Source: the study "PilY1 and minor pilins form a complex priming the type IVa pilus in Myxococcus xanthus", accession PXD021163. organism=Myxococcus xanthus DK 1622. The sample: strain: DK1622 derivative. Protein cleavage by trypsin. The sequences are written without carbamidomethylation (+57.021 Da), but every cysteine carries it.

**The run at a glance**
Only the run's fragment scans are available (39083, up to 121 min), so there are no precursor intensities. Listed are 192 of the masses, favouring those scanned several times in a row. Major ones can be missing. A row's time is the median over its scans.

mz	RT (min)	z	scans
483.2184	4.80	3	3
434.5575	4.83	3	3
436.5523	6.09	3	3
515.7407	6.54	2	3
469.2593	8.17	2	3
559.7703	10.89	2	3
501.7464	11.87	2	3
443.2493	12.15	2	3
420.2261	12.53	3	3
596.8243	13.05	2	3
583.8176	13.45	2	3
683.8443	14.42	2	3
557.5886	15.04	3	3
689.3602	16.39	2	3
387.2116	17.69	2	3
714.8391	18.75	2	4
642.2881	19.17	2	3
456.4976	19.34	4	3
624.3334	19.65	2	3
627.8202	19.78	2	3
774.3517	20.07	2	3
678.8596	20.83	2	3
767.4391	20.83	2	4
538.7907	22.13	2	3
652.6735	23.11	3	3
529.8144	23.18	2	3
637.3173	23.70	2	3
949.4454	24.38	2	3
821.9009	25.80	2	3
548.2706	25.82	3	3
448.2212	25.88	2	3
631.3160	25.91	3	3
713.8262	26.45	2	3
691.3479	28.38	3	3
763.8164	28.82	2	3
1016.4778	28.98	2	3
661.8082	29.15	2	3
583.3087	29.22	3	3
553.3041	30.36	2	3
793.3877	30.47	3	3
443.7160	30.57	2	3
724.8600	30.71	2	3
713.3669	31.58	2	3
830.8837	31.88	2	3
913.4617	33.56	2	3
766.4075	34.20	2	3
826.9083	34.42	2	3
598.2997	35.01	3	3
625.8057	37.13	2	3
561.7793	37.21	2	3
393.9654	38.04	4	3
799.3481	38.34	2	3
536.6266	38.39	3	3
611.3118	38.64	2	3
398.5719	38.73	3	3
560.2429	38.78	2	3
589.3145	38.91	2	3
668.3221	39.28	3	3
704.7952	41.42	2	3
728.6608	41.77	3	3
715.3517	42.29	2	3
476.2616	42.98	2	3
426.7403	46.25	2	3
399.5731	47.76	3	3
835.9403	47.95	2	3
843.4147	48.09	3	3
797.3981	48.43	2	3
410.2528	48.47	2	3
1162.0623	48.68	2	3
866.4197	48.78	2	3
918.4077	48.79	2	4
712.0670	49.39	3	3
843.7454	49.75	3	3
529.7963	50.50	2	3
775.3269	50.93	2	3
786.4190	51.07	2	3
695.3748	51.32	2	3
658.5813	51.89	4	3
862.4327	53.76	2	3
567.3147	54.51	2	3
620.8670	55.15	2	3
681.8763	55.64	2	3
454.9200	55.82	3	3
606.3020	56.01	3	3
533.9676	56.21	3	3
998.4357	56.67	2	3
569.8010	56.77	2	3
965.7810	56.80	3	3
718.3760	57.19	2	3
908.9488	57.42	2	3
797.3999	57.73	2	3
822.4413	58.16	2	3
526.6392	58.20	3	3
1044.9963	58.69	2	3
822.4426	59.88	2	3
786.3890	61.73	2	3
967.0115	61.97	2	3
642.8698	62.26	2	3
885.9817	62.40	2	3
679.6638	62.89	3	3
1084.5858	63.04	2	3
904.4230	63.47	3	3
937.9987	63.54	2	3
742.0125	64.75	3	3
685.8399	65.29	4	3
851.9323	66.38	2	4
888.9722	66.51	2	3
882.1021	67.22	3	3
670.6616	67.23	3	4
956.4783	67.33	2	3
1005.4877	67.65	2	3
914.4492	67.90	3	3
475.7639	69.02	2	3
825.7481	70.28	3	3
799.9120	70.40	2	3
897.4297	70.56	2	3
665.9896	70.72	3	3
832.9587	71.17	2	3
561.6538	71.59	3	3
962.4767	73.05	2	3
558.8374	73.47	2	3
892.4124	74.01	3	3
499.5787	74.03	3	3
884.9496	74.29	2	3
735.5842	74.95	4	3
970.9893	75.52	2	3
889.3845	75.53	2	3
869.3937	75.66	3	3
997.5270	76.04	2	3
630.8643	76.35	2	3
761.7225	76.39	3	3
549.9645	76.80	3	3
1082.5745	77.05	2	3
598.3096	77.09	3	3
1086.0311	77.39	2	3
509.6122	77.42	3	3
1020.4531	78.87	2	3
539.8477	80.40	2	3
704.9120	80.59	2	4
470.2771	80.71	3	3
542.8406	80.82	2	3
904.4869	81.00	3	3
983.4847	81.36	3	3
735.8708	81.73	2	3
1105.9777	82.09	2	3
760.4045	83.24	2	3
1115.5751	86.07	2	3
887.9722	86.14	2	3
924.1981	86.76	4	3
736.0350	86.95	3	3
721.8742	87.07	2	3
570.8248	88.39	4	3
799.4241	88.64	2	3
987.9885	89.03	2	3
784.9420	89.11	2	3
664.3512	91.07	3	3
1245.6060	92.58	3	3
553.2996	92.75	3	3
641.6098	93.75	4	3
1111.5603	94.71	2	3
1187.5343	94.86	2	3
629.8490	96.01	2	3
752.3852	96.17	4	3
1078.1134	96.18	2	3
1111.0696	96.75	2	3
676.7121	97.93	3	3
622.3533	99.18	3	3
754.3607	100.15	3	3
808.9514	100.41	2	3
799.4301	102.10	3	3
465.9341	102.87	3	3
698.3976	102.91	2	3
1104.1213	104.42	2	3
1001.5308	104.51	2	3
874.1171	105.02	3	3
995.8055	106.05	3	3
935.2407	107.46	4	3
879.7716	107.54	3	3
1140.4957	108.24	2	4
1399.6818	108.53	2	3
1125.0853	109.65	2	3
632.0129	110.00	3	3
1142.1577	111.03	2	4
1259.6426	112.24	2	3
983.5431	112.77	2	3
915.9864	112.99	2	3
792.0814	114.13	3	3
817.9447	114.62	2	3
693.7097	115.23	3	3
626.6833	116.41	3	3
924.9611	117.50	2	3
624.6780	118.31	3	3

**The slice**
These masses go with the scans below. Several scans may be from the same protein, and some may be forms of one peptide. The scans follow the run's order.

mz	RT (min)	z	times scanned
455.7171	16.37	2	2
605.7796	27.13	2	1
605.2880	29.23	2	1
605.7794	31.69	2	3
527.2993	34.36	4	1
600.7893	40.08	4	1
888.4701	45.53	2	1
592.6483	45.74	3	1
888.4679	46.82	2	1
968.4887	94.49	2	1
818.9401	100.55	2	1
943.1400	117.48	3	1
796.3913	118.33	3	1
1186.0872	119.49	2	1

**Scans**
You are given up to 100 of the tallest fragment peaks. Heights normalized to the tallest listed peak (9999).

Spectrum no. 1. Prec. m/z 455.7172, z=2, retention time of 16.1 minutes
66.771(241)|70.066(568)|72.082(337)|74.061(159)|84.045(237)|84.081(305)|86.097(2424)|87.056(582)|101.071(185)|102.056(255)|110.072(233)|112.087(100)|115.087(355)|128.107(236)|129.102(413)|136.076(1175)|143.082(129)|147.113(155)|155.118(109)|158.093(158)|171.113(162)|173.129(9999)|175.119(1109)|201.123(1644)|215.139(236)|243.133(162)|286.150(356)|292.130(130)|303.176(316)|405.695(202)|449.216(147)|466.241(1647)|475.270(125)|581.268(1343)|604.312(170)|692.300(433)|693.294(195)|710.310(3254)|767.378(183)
Proposed sequence: SLEDYQR - 0.99
Protein: Acetyl-coenzyme A synthetase (acsA, Q1D030)
Peak annotations: 84.045 immonium E-18; 86.097 immonium L/I; 101.071 immonium Q; 102.056 immonium E; 112.087 immonium R-17; 136.076 immonium Y; 158.093 y1-17; 173.129 a2; 175.119 y1; 201.123 b2; 215.139 LE-28 internal; 243.133 LE internal; 286.150 y2-17; 292.130 YQ internal; 303.176 y2; 449.216 y3-17; 466.241 y3; 581.268 y4; 692.300 y5-18; 710.310 y5

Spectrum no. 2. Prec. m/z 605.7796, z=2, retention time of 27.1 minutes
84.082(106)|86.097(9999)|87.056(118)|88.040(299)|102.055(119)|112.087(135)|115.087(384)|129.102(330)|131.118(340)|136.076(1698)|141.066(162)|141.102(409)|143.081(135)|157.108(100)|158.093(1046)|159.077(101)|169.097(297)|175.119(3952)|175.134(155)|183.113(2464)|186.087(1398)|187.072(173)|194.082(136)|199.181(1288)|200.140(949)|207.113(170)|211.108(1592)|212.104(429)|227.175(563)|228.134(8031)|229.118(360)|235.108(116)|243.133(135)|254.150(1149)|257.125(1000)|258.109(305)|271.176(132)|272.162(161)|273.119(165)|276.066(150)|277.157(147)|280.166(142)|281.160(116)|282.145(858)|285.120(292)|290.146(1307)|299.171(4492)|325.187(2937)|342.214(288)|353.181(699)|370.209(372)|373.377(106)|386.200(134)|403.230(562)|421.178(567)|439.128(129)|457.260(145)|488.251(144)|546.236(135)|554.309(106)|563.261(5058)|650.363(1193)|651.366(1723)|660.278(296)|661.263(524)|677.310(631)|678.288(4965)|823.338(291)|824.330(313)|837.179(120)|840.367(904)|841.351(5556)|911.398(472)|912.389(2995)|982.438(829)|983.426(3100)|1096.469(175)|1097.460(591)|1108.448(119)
Proposed sequence: LNAAYN(+0.98)CIDR - 0.99
Protein: Acetyl-coenzyme A synthetase (acsA, Q1D030)
Peak annotations: 86.097 immonium L/I; 87.056 immonium N; 88.040 immonium D; 112.087 immonium R-17; 115.087 AA-28 internal; 136.076 immonium Y; 143.081 AA internal; 157.108 y1-18; 158.093 y1-17; 175.119 y1; 186.087 NA internal; 200.140 a2; 207.113 AY-28 internal; 211.108 b2-17; 228.134 b2; 229.118 ID internal; 235.108 AY internal; 257.125 NAA internal; 271.176 a3; 273.119 y2-17; 276.066 N(+0.98)C internal; 281.160 b3-18; 282.145 b3-17; 290.146 y2; 299.171 b3; 342.214 a4; 353.181 b4-17; 370.209 b4; 386.200 y3-17; 403.230 y3; 421.178 y6^2; 439.128 YN(+0.98)C internal; 546.236 y4-17; 563.261 y4; 660.278 y5-18; 661.263 y5-17; 678.288 y5; 823.338 y6-18; 824.330 y6-17; 841.351 y6; 912.389 y7; 983.426 y8; 1097.460 y9

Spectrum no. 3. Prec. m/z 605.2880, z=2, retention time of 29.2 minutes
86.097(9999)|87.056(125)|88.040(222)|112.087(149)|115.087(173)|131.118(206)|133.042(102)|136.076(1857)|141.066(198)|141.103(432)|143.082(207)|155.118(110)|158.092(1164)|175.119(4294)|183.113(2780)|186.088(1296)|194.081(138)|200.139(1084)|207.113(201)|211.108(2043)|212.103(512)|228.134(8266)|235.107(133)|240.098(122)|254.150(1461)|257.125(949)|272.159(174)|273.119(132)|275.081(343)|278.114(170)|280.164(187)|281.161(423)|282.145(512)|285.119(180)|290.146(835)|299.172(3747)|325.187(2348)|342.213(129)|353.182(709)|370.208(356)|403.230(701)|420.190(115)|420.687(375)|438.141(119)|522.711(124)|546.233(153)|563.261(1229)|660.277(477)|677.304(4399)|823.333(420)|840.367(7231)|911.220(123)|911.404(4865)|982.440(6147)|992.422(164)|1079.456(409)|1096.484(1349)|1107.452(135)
Compared with scan 2, the neutral mass is about 0.98 Da lighter. The peaks in common include that scan's b2, b3, b4, y1, y2, y3 and y4. Moved by the same mass, divided by the ion's charge: scan 2's y5 to 677.304, y6 to 840.367, y6^2 to 420.687, y7 to 911.404, y8 to 982.440.
Proposed sequence: LNAAYNCIDR - 0.99
Protein: Acetyl-coenzyme A synthetase (acsA, Q1D030)
Peak annotations: 86.097 immonium L/I; 87.056 immonium N; 88.040 immonium D; 112.087 immonium R-17; 115.087 AA-28 internal; 133.042 immonium C(cam); 136.076 immonium Y; 143.082 AA internal; 158.092 y1-17; 175.119 y1; 186.088 NA internal; 200.139 a2; 207.113 AY-28 internal; 211.108 b2-17; 228.134 b2; 235.107 AY internal; 257.125 NAA internal; 273.119 y2-17; 275.081 NC internal; 278.114 YN internal; 281.161 b3-18; 282.145 b3-17; 290.146 y2; 299.172 b3; 342.213 a4; 353.182 b4-17; 370.208 b4; 403.230 y3; 420.190 NAAY internal; 420.687 y6^2; 438.141 YNC internal; 546.233 y4-17; 563.261 y4; 660.277 y5-17; 677.304 y5; 823.333 y6-17; 840.367 y6; 911.404 y7; 982.440 y8; 1079.456 y9-17; 1096.484 y9

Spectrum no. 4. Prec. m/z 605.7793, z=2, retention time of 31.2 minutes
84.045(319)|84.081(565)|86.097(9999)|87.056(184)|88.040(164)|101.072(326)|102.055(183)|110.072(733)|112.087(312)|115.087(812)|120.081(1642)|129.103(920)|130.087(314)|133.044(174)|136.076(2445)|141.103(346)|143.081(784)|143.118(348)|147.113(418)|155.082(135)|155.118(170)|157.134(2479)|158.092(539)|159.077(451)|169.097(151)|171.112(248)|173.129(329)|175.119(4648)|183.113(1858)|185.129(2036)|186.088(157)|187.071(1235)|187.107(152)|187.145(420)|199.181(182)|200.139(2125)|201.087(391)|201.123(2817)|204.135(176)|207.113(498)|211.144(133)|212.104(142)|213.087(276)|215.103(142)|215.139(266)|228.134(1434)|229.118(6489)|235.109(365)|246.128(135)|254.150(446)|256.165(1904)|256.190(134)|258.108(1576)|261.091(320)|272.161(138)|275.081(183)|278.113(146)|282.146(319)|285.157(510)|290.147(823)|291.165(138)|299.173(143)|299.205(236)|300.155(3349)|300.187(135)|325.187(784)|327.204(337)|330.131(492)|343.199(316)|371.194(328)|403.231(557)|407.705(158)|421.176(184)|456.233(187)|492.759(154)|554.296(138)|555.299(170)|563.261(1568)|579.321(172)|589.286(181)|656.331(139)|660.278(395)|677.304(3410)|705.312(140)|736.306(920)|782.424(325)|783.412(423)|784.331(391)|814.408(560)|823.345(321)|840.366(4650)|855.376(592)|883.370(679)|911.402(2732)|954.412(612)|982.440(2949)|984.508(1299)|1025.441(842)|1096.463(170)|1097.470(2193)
Same precursor as scan 2, but 4 min later. A modification may sit on another residue here, which would move the fragments between the two sites. Shared peaks include that scan's y1, y2, y3, y4 and y9.
Proposed sequence: LN(+0.98)AAYNCIDR - 0.99
Protein: Acetyl-coenzyme A synthetase (acsA, Q1D030)
Peak annotations: 86.097 immonium L/I; 87.056 immonium N; 88.040 immonium D; 112.087 immonium R-17; 115.087 AA-28 internal; 133.044 immonium C(cam); 136.076 immonium Y; 143.081 AA internal; 158.092 y1-17; 159.077 N(+0.98)A-28 internal; 175.119 y1; 187.071 N(+0.98)A internal; 201.123 a2; 207.113 AY-28 internal; 229.118 b2; 235.109 AY internal; 258.108 N(+0.98)AA internal; 272.161 a3; 275.081 NC internal; 278.113 YN internal; 282.146 b3-18; 290.147 y2; 300.155 b3; 343.199 a4; 371.194 b4; 403.231 y3; 563.261 y4; 660.278 y5-17; 677.304 y5; 823.345 y6-17; 840.366 y6; 911.402 y7; 982.440 y8; 1097.470 y9

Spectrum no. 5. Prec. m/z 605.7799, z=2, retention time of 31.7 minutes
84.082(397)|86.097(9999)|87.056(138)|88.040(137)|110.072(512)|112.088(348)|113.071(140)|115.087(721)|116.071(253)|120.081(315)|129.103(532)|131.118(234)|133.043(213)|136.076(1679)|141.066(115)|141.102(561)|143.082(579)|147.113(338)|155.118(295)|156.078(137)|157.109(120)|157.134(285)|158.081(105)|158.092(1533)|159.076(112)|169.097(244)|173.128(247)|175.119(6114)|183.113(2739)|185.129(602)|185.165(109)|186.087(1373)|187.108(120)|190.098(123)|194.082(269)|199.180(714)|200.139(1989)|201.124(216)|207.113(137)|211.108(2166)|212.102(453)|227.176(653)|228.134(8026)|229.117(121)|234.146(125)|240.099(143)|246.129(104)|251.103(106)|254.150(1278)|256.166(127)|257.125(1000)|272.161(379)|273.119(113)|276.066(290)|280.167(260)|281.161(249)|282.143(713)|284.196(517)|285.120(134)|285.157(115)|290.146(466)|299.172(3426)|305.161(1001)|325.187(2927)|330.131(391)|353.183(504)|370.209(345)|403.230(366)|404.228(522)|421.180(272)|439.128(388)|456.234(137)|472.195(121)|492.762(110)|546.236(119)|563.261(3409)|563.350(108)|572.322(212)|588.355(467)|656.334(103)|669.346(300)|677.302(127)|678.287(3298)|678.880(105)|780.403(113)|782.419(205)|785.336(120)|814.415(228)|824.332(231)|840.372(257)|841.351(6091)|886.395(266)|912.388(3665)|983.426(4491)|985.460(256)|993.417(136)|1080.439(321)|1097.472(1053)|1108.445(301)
Same precursor as scan 2, but 5 min later. The peaks in common include scan 2's y3, y4, y5, y6, y6^2, y7, y8 and y9.
Proposed sequence: LNAAYN(+0.98)CIDR - 0.99
Protein: Acetyl-coenzyme A synthetase (acsA, Q1D030)
Peak annotations: 86.097 immonium L/I; 87.056 immonium N; 88.040 immonium D; 112.088 immonium R-17; 115.087 AA-28 internal; 133.043 immonium C(cam); 136.076 immonium Y; 143.082 AA internal; 157.109 y1-18; 158.092 y1-17; 175.119 y1; 186.087 NA internal; 200.139 a2; 201.124 ID-28 internal; 211.108 b2-17; 228.134 b2; 229.117 ID internal; 257.125 NAA internal; 273.119 y2-17; 276.066 N(+0.98)C internal; 281.161 b3-18; 282.143 b3-17; 290.146 y2; 299.172 b3; 353.183 b4-17; 370.209 b4; 403.230 y3; 421.180 y6^2; 439.128 YN(+0.98)C internal; 546.236 y4-17; 563.261 y4; 678.287 y5; 824.332 y6-17; 841.351 y6; 912.388 y7; 983.426 y8; 1080.439 y9-17; 1097.472 y9

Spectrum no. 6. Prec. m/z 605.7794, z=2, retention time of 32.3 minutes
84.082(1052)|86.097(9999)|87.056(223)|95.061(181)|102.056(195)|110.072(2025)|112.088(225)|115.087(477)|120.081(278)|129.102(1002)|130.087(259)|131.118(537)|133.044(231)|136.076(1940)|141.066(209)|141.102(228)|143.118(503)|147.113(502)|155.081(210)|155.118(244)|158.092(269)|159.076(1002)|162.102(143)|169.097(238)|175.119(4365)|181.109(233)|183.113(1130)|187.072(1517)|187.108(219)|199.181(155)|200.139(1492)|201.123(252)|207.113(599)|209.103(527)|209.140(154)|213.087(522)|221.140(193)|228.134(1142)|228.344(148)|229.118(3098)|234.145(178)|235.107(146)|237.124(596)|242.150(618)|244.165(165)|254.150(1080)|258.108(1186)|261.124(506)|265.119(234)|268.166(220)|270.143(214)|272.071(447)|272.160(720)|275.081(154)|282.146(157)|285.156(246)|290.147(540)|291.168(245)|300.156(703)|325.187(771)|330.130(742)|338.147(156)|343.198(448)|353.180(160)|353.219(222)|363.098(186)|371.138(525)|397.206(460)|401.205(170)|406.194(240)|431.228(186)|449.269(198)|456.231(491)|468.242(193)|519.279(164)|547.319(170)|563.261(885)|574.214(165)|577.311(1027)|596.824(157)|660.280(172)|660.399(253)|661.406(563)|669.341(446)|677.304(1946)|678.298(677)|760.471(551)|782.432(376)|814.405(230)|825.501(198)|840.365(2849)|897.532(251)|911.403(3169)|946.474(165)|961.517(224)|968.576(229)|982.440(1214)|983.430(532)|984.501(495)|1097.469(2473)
The same precursor as scan 4. Shared peaks include scan 4's y1, y2, y4, y5, y6, y7, y8 and y9.
Proposed sequence: LN(+0.98)AAYNCIDR - 0.99
Protein: Acetyl-coenzyme A synthetase (acsA, Q1D030)
Peak annotations: 86.097 immonium L/I; 87.056 immonium N; 112.088 immonium R-17; 133.044 immonium C(cam); 136.076 immonium Y; 158.092 y1-17; 159.076 N(+0.98)A-28 internal; 175.119 y1; 187.072 N(+0.98)A internal; 201.123 a2; 207.113 AY-28 internal; 229.118 b2; 235.107 AY internal; 258.108 N(+0.98)AA internal; 272.160 a3; 275.081 NC internal; 282.146 b3-18; 290.147 y2; 300.156 b3; 353.180 b4-18; 563.261 y4; 660.280 y5-17; 677.304 y5; 840.365 y6; 911.403 y7; 982.440 y8; 1097.469 y9

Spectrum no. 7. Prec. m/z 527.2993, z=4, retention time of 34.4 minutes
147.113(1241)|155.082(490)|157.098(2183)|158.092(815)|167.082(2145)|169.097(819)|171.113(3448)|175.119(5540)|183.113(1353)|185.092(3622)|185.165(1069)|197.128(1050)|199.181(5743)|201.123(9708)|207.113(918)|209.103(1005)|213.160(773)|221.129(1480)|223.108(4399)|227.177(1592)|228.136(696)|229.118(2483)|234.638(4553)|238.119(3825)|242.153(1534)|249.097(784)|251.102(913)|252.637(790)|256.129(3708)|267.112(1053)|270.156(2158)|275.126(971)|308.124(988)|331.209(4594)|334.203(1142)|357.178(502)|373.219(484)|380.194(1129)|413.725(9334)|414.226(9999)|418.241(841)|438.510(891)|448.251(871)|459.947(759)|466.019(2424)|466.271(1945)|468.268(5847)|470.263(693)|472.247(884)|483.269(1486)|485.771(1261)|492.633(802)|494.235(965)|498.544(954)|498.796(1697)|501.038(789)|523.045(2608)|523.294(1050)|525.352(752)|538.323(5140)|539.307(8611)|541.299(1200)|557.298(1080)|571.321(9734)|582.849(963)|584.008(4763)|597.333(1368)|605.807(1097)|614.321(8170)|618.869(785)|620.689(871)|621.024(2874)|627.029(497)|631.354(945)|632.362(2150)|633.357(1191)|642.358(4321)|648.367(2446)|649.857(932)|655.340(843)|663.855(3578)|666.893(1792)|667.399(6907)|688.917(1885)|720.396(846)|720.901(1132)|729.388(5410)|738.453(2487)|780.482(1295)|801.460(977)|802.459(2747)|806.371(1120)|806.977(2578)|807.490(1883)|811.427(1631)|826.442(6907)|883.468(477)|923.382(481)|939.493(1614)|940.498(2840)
Proposed sequence: DLQHHVGRVANVLKAHGVR - 0.99
Protein: Acetyl-coenzyme A synthetase (acsA, Q1D030)
Peak annotations: 158.092 y1-17; 175.119 y1; 201.123 a2; 229.118 b2; 234.638 y4^2; 270.156 y5^2; 331.209 y3; 334.203 y6^2; 357.178 b3; 468.268 y4; 472.247 b8^2; 492.633 y14^3; 494.235 b4; 498.544 y18^4; 498.796 y18^4 isotope; 523.045 precursor-17^4; 523.294 b14^3; 538.323 y15^3; 539.307 y5; 557.298 b10^2; 584.008 y16^3; 605.807 b11-17^2; 614.321 b11^2; 655.340 b12-17^2; 663.855 b12^2; 667.399 y6; 688.917 y13^2; 720.396 b13^2; 720.901 b13^2 isotope; 738.453 y14^2; 780.482 y7; 806.977 y15^2

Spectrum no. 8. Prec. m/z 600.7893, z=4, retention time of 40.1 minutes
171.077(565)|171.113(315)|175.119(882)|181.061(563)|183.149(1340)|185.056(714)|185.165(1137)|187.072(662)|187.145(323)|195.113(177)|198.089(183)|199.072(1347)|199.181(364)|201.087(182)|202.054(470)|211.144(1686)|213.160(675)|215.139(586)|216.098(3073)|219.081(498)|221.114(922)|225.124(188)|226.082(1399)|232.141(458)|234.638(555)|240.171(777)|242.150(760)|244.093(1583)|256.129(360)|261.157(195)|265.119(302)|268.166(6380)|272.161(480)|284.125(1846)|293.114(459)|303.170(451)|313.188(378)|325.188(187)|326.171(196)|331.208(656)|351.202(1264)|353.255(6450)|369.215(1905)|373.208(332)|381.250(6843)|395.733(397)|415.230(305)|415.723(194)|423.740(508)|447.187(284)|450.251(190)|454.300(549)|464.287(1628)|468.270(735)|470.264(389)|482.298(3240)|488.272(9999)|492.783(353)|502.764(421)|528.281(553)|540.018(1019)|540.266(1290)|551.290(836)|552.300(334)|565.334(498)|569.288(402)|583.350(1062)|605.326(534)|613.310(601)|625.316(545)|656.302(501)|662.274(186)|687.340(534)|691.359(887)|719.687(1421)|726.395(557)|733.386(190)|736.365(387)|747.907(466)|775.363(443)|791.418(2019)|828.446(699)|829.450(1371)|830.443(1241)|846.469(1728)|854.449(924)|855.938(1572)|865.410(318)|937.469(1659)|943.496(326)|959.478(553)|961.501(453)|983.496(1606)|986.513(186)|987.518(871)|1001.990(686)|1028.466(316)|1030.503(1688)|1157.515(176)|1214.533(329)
Proposed sequence: NEPGEYESITYRDLQHHVGR - 0.99
Protein: Acetyl-coenzyme A synthetase (acsA, Q1D030)
Peak annotations: 175.119 y1; 216.098 a2; 226.082 b2-18; 232.141 y2; 234.638 y4^2; 244.093 b2; 284.125 EPG internal; 303.170 y5^2; 331.208 y3; 373.208 y9^3; 415.230 y7-17^2; 423.740 y7^2; 447.187 PGEY internal; 468.270 y4; 540.018 y18^4; 540.266 y18^4 isotope; 605.326 y5; 625.316 y15^3; 687.340 y17^3; 691.359 y11^2; 719.687 y18^3; 733.386 y6; 747.907 y12^2; 791.418 y13^2; 829.450 y7-17; 846.469 y7; 855.938 y14^2; 937.469 y15^2; 943.496 y8-18; 961.501 y8; 1001.990 y16^2; 1030.503 y17^2

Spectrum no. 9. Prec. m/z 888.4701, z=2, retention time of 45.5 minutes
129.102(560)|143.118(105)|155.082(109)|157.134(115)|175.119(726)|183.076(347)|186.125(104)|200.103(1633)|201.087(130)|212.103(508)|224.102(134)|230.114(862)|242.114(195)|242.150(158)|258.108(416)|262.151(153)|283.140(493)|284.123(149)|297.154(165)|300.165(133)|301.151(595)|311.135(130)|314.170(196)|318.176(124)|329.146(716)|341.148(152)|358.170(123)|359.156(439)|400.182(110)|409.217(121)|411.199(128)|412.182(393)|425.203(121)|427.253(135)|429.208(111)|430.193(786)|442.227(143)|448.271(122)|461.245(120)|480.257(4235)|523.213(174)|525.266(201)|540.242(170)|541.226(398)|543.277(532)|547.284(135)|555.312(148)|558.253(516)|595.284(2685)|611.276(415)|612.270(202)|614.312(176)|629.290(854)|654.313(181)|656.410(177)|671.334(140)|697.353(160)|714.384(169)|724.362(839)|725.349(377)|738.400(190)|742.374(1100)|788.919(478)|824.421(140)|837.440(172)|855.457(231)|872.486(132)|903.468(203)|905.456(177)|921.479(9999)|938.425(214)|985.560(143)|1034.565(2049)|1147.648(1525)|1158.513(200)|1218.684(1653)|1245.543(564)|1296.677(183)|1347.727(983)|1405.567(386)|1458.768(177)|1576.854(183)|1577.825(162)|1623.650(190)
Proposed sequence: AQTQEALIPTKDAFSR - 0.99
Protein: Acetyl-coenzyme A synthetase (acsA, Q1D030)
Peak annotations: 175.119 y1; 183.076 b2-17; 200.103 b2; 201.087 EA internal; 212.103 QT-18 internal; 230.114 QT internal; 258.108 QE internal; 262.151 y2; 283.140 b3-18; 284.123 b3-17; 301.151 b3; 311.135 QEA-18 internal; 314.170 EAL internal; 329.146 QEA internal; 341.148 TQE-18 internal; 358.170 QTQ internal; 359.156 TQE internal; 409.217 y3; 411.199 b4-18; 412.182 b4-17; 427.253 EALI internal; 429.208 b4; 430.193 TQEA internal; 442.227 QEAL internal; 461.245 y8^2; 480.257 y4; 540.242 b5-18; 541.226 b5-17; 558.253 b5; 595.284 y5; 611.276 b6-18; 629.290 b6; 724.362 b7-18; 725.349 b7-17; 738.400 y13^2; 742.374 b7; 788.919 y14^2; 824.421 y7; 837.440 b8-18; 855.457 b8; 903.468 y8-18; 921.479 y8; 1034.565 y9; 1147.648 y10; 1218.684 y11; 1296.677 b12; 1347.727 y12; 1458.768 y13-17

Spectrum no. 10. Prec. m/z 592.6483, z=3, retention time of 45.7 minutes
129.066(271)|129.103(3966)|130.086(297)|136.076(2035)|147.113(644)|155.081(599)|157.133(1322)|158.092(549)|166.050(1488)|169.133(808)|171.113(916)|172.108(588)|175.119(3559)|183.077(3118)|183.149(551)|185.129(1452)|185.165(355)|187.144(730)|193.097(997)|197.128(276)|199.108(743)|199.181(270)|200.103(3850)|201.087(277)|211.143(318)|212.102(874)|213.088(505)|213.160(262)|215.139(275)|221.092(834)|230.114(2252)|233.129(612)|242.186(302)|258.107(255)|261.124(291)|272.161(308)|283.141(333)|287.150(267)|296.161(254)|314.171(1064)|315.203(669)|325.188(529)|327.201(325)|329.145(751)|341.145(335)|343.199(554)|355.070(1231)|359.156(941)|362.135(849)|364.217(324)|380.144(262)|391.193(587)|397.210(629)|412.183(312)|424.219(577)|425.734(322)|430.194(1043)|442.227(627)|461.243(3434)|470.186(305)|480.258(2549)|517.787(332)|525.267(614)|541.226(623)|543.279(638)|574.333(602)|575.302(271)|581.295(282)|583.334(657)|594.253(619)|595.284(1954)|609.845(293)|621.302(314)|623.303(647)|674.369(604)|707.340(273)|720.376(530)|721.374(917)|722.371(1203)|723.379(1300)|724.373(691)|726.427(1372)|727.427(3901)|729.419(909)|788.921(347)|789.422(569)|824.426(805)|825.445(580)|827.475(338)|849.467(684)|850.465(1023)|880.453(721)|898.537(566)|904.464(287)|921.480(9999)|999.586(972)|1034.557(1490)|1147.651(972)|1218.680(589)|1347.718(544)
The same neutral mass as scan 9, at another charge and at about the same time. Recurring here: that scan's y7, y8, y8^2, y9, y10, y11, y12 and y14^2.
Proposed sequence: AQTQEALIPTKDAFSR - 0.99
Protein: Acetyl-coenzyme A synthetase (acsA, Q1D030)
Peak annotations: 157.133 AL-28 internal; 158.092 y1-17; 171.113 PT-28 internal; 172.108 a2; 175.119 y1; 183.077 b2-17; 183.149 IP-28 internal; 185.129 AL internal; 199.108 PT internal; 200.103 b2; 201.087 EA internal; 211.143 IP internal; 212.102 QT-18 internal; 230.114 QT internal; 258.107 QE internal; 283.141 b3-18; 296.161 EAL-18 internal; 314.171 EAL internal; 327.201 PTK internal; 329.145 QEA internal; 341.145 TQE-18 internal; 359.156 TQE internal; 412.183 b4-17; 430.194 TQEA internal; 442.227 QEAL internal; 461.243 y8^2; 480.258 y4; 517.787 y9^2; 541.226 b5-17; 574.333 y10^2; 595.284 y5; 609.845 y11^2; 674.369 y12^2; 723.379 y6; 788.921 y14^2; 789.422 y14^2 isotope; 824.426 y7; 921.480 y8; 1034.557 y9; 1147.651 y10; 1218.680 y11; 1347.718 y12

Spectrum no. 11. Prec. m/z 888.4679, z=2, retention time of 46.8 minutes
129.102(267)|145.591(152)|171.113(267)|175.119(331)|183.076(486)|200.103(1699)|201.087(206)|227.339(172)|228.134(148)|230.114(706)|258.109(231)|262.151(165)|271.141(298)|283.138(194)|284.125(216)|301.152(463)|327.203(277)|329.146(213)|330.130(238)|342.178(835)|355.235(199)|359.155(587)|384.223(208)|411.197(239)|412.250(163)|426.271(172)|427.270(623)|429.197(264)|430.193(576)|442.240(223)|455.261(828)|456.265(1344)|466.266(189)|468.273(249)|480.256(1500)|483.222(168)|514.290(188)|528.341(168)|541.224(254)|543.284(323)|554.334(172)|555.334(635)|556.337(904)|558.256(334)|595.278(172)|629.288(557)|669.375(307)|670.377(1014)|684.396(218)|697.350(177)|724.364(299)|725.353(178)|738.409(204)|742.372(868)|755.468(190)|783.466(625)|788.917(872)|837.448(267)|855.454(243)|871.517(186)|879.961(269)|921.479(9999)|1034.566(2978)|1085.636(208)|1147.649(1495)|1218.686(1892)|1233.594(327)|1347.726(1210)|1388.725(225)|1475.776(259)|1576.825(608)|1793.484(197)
The same neutral mass as scan 10, in a different charge state. Shared peaks include that scan's y4, y5, y8, y9, y10, y11, y12 and y14^2.
Proposed sequence: AQTQEALIPTKDAFSR - 0.99
Protein: Acetyl-coenzyme A synthetase (acsA, Q1D030)
Peak annotations: 175.119 y1; 183.076 b2-17; 200.103 b2; 201.087 EA internal; 230.114 QT internal; 258.109 QE internal; 262.151 y2; 283.138 b3-18; 284.125 b3-17; 301.152 b3; 327.203 PTK internal; 329.146 QEA internal; 359.155 TQE internal; 411.197 b4-18; 430.193 TQEA internal; 480.256 y4; 541.224 b5-17; 558.256 b5; 595.278 y5; 629.288 b6; 724.364 b7-18; 725.353 b7-17; 742.372 b7; 788.917 y14^2; 837.448 b8-18; 855.454 b8; 879.961 precursor-17^2; 921.479 y8; 1034.566 y9; 1147.649 y10; 1218.686 y11; 1347.726 y12; 1475.776 y13; 1576.825 y14

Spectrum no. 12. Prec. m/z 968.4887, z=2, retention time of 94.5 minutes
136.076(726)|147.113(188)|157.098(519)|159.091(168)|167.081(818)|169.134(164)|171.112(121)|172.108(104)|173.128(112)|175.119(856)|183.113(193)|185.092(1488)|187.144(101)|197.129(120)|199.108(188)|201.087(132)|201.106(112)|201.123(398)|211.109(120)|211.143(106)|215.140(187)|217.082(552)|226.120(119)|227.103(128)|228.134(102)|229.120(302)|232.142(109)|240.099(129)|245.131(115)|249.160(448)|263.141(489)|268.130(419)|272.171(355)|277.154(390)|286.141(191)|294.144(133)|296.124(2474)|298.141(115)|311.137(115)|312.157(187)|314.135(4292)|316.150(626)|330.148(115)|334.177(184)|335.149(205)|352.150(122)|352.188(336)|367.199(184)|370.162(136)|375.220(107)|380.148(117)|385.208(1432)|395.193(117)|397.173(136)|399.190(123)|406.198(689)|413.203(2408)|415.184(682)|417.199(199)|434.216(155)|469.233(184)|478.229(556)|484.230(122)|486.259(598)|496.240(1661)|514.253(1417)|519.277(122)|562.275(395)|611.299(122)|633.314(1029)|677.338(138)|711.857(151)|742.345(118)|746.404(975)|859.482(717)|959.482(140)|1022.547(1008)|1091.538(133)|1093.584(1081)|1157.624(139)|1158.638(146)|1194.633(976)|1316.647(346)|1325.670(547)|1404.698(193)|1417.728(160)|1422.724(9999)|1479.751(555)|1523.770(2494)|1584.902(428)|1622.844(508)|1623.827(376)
Proposed sequence: none found

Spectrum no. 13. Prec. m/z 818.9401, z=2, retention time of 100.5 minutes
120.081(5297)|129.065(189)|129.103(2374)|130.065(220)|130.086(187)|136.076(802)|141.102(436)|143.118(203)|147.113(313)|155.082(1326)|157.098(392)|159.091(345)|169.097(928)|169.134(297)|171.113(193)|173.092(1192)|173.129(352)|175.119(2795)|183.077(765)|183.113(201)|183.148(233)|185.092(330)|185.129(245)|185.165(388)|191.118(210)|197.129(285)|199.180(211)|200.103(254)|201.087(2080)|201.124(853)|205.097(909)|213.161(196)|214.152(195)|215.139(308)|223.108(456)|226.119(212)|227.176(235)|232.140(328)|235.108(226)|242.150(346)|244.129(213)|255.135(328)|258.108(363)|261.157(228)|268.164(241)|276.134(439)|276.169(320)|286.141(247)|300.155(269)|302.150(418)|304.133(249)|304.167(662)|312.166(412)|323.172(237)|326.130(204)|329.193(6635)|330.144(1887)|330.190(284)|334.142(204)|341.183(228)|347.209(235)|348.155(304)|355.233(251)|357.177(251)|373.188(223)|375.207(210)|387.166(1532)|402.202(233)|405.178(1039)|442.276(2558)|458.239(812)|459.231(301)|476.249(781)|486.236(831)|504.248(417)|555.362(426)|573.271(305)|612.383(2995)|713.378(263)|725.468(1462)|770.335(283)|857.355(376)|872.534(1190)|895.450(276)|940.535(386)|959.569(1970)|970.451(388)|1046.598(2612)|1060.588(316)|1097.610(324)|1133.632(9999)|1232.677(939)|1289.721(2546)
Proposed sequence: EAFGVSSSFLGLLPGR - 0.99
Protein: thioredoxin-dependent peroxiredoxin (MXAN_6536, Q1CY65)
Peak annotations: 120.081 immonium F; 129.103 GV-28 internal; 143.118 LG-28 internal; 155.082 PG internal; 157.098 GV internal; 171.113 LG internal; 173.092 a2; 175.119 y1; 183.077 b2-18; 199.180 LL-28 internal; 201.087 b2; 205.097 FG internal; 226.119 GVS-18 internal; 227.176 LL internal; 232.140 y2; 235.108 SF internal; 244.129 GVS internal; 261.157 FL internal; 268.164 LPG internal; 276.134 AFG internal; 304.167 FGV internal; 312.166 y3-17; 329.193 y3; 330.144 b3-18; 348.155 b3; 387.166 b4-18; 405.178 b4; 442.276 y4; 476.249 a5; 486.236 b5-18; 504.248 b5; 555.362 y5; 573.271 b6-18; 612.383 y6; 725.468 y7; 872.534 y8; 959.569 y9; 1046.598 y10; 1133.632 y11; 1289.721 y13

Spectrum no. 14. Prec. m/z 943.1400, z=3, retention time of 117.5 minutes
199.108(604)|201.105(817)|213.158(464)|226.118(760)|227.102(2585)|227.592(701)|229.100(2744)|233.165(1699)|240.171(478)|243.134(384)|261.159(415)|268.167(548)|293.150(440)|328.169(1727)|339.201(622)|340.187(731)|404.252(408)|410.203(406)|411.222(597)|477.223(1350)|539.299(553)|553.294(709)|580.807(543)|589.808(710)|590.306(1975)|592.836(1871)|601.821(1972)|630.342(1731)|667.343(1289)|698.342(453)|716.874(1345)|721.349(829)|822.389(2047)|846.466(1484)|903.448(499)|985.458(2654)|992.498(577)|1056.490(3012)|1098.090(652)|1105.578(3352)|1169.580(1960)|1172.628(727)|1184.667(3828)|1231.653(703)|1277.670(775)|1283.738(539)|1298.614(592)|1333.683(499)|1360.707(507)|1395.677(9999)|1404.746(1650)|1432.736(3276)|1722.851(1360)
Proposed sequence: KGDRVCIYLPMVPELAYTMLACAR - 0.99
Protein: Acetyl-coenzyme A synthetase (acsA, Q1D030)
Peak annotations: 199.108 PE-28 internal; 201.105 PM-28 internal; 227.102 PE internal; 229.100 PM internal; 243.134 EL internal; 328.169 PMV internal; 340.187 PEL internal; 411.222 PELA internal; 477.223 y4; 539.299 b5-17; 553.294 b9^2; 590.306 y5; 601.821 b10^2; 667.343 b11^2; 698.342 y12^2; 716.874 b12^2; 721.349 y6; 822.389 y7; 985.458 y8; 992.498 b8; 1056.490 y9; 1105.578 b9; 1169.580 y10; 1298.614 y11; 1333.683 b11; 1395.677 y12; 1404.746 a12; 1432.736 b12; 1722.851 y15

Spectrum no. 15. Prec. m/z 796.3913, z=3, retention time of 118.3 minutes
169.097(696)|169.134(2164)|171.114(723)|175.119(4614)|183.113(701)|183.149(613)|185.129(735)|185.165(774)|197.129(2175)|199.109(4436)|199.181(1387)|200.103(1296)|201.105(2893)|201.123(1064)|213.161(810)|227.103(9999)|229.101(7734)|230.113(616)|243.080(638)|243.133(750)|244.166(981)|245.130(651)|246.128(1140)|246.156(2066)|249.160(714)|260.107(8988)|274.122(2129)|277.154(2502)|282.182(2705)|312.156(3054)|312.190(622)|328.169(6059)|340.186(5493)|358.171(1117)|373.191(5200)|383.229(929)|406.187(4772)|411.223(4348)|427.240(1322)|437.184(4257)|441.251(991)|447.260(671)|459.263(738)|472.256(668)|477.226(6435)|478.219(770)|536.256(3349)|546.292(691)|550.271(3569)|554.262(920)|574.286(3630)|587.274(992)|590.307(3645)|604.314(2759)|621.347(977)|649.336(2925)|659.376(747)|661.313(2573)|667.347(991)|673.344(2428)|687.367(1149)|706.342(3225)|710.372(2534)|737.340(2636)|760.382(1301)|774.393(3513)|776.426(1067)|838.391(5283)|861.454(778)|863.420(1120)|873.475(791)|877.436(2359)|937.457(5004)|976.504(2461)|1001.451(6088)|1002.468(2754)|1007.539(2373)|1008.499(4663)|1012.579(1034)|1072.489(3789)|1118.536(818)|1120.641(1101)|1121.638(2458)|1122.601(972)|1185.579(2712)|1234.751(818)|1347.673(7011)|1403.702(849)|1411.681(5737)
Proposed sequence: VCIYLPMVPELAYTM(+15.99)LACAR - 0.99
Protein: Acetyl-coenzyme A synthetase (acsA, Q1D030)
Peak annotations: 175.119 y1; 246.156 y2; 260.107 b2; 328.169 PMV internal; 340.186 PEL internal; 373.191 b3; 406.187 y3; 411.223 PELA internal; 437.184 CIY internal; 441.251 LPMV internal; 477.226 y4; 536.256 b4; 550.271 CIYL internal; 554.262 PMVPE internal; 574.286 PELAY internal; 590.307 y5; 621.347 a5; 649.336 b5; 667.347 PMVPEL internal; 673.344 y6-64; 706.342 y12^2; 737.340 y6; 774.393 y7-64; 838.391 y7; 877.436 b7; 937.457 y8-64; 976.504 b8; 1001.451 y8; 1008.499 y9-64; 1072.489 y9; 1185.579 y10; 1347.673 y12-64; 1411.681 y12

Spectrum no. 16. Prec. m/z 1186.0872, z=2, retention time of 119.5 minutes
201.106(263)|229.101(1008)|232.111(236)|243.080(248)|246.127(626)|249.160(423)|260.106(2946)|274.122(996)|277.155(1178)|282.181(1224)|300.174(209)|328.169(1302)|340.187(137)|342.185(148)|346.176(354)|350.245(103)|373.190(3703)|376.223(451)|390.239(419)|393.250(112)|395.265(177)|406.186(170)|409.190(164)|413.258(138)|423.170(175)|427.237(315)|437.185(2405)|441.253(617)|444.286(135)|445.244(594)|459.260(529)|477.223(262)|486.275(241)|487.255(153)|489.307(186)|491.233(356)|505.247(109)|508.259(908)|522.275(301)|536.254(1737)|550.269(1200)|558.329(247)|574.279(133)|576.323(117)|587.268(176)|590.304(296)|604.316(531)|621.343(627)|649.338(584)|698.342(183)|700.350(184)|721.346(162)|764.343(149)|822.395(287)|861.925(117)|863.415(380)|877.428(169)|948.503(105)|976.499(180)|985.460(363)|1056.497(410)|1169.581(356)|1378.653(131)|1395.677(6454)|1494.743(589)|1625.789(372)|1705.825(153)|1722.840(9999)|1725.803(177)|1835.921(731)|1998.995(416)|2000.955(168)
Against scan 15, the neutral mass is about 15.99 Da lighter. The peaks in common include scan 15's b3, b4, b5, b7, b8, y3, y4 and y5. Moved by the same mass: scan 15's y6 to 721.346, y7 to 822.395, y8 to 985.460, y9 to 1056.497, y10 to 1169.581.
Proposed sequence: VCIYLPMVPELAYTMLACAR - 0.99
Protein: Acetyl-coenzyme A synthetase (acsA, Q1D030)
Peak annotations: 201.106 PM-28 internal; 229.101 PM internal; 232.111 a2; 246.127 CI-28 internal; 249.160 IY-28 internal; 260.106 b2; 274.122 CI internal; 277.155 IY internal; 328.169 PMV internal; 340.187 PEL internal; 342.185 LPM internal; 373.190 b3; 390.239 IYL internal; 406.186 y3; 437.185 CIY internal; 441.253 LPMV internal; 477.223 y4; 505.247 YLPM internal; 508.259 a4; 536.254 b4; 550.269 CIYL internal; 590.304 y5; 621.343 a5; 649.338 b5; 698.342 y12^2; 721.346 y6; 822.395 y7; 861.925 y15^2; 877.428 b7; 948.503 a8; 976.499 b8; 985.460 y8; 1056.497 y9; 1169.581 y10; 1378.653 y12-17; 1395.677 y12; 1494.743 y13; 1625.789 y14; 1705.825 y15-17; 1722.840 y15; 1835.921 y16; 1998.995 y17

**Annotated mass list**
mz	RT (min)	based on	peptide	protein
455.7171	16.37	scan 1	SLEDYQR	acsA
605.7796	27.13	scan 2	LNAAYN(+0.98)CIDR	acsA
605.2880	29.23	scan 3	LNAAYNCIDR	acsA
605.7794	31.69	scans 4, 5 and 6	LN(+0.98)AAYNCIDR	acsA
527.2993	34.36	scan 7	DLQHHVGRVANVLKAHGVR	acsA
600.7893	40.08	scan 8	NEPGEYESITYRDLQHHVGR	acsA
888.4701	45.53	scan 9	AQTQEALIPTKDAFSR	acsA
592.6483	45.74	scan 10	AQTQEALIPTKDAFSR	acsA
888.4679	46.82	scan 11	AQTQEALIPTKDAFSR	acsA
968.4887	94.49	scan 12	unknown	-
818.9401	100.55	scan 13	EAFGVSSSFLGLLPGR	thioredoxin-dependent peroxiredoxin (Q1CY65)
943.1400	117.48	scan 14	KGDRVCIYLPMVPELAYTMLACAR	acsA
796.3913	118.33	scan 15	VCIYLPMVPELAYTM(+15.99)LACAR	acsA
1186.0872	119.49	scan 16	VCIYLPMVPELAYTMLACAR	acsA

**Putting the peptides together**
- Scans 1, 2, 3, 4, 5, 6, 7, 8, 9, 10, 11, 14, 15 and 16: 7 peptides of Acetyl-coenzyme A synthetase (acsA, Q1D030). These scans cover residues 2-17, 23-29, 76-85 and 101-155 of its 654 residues.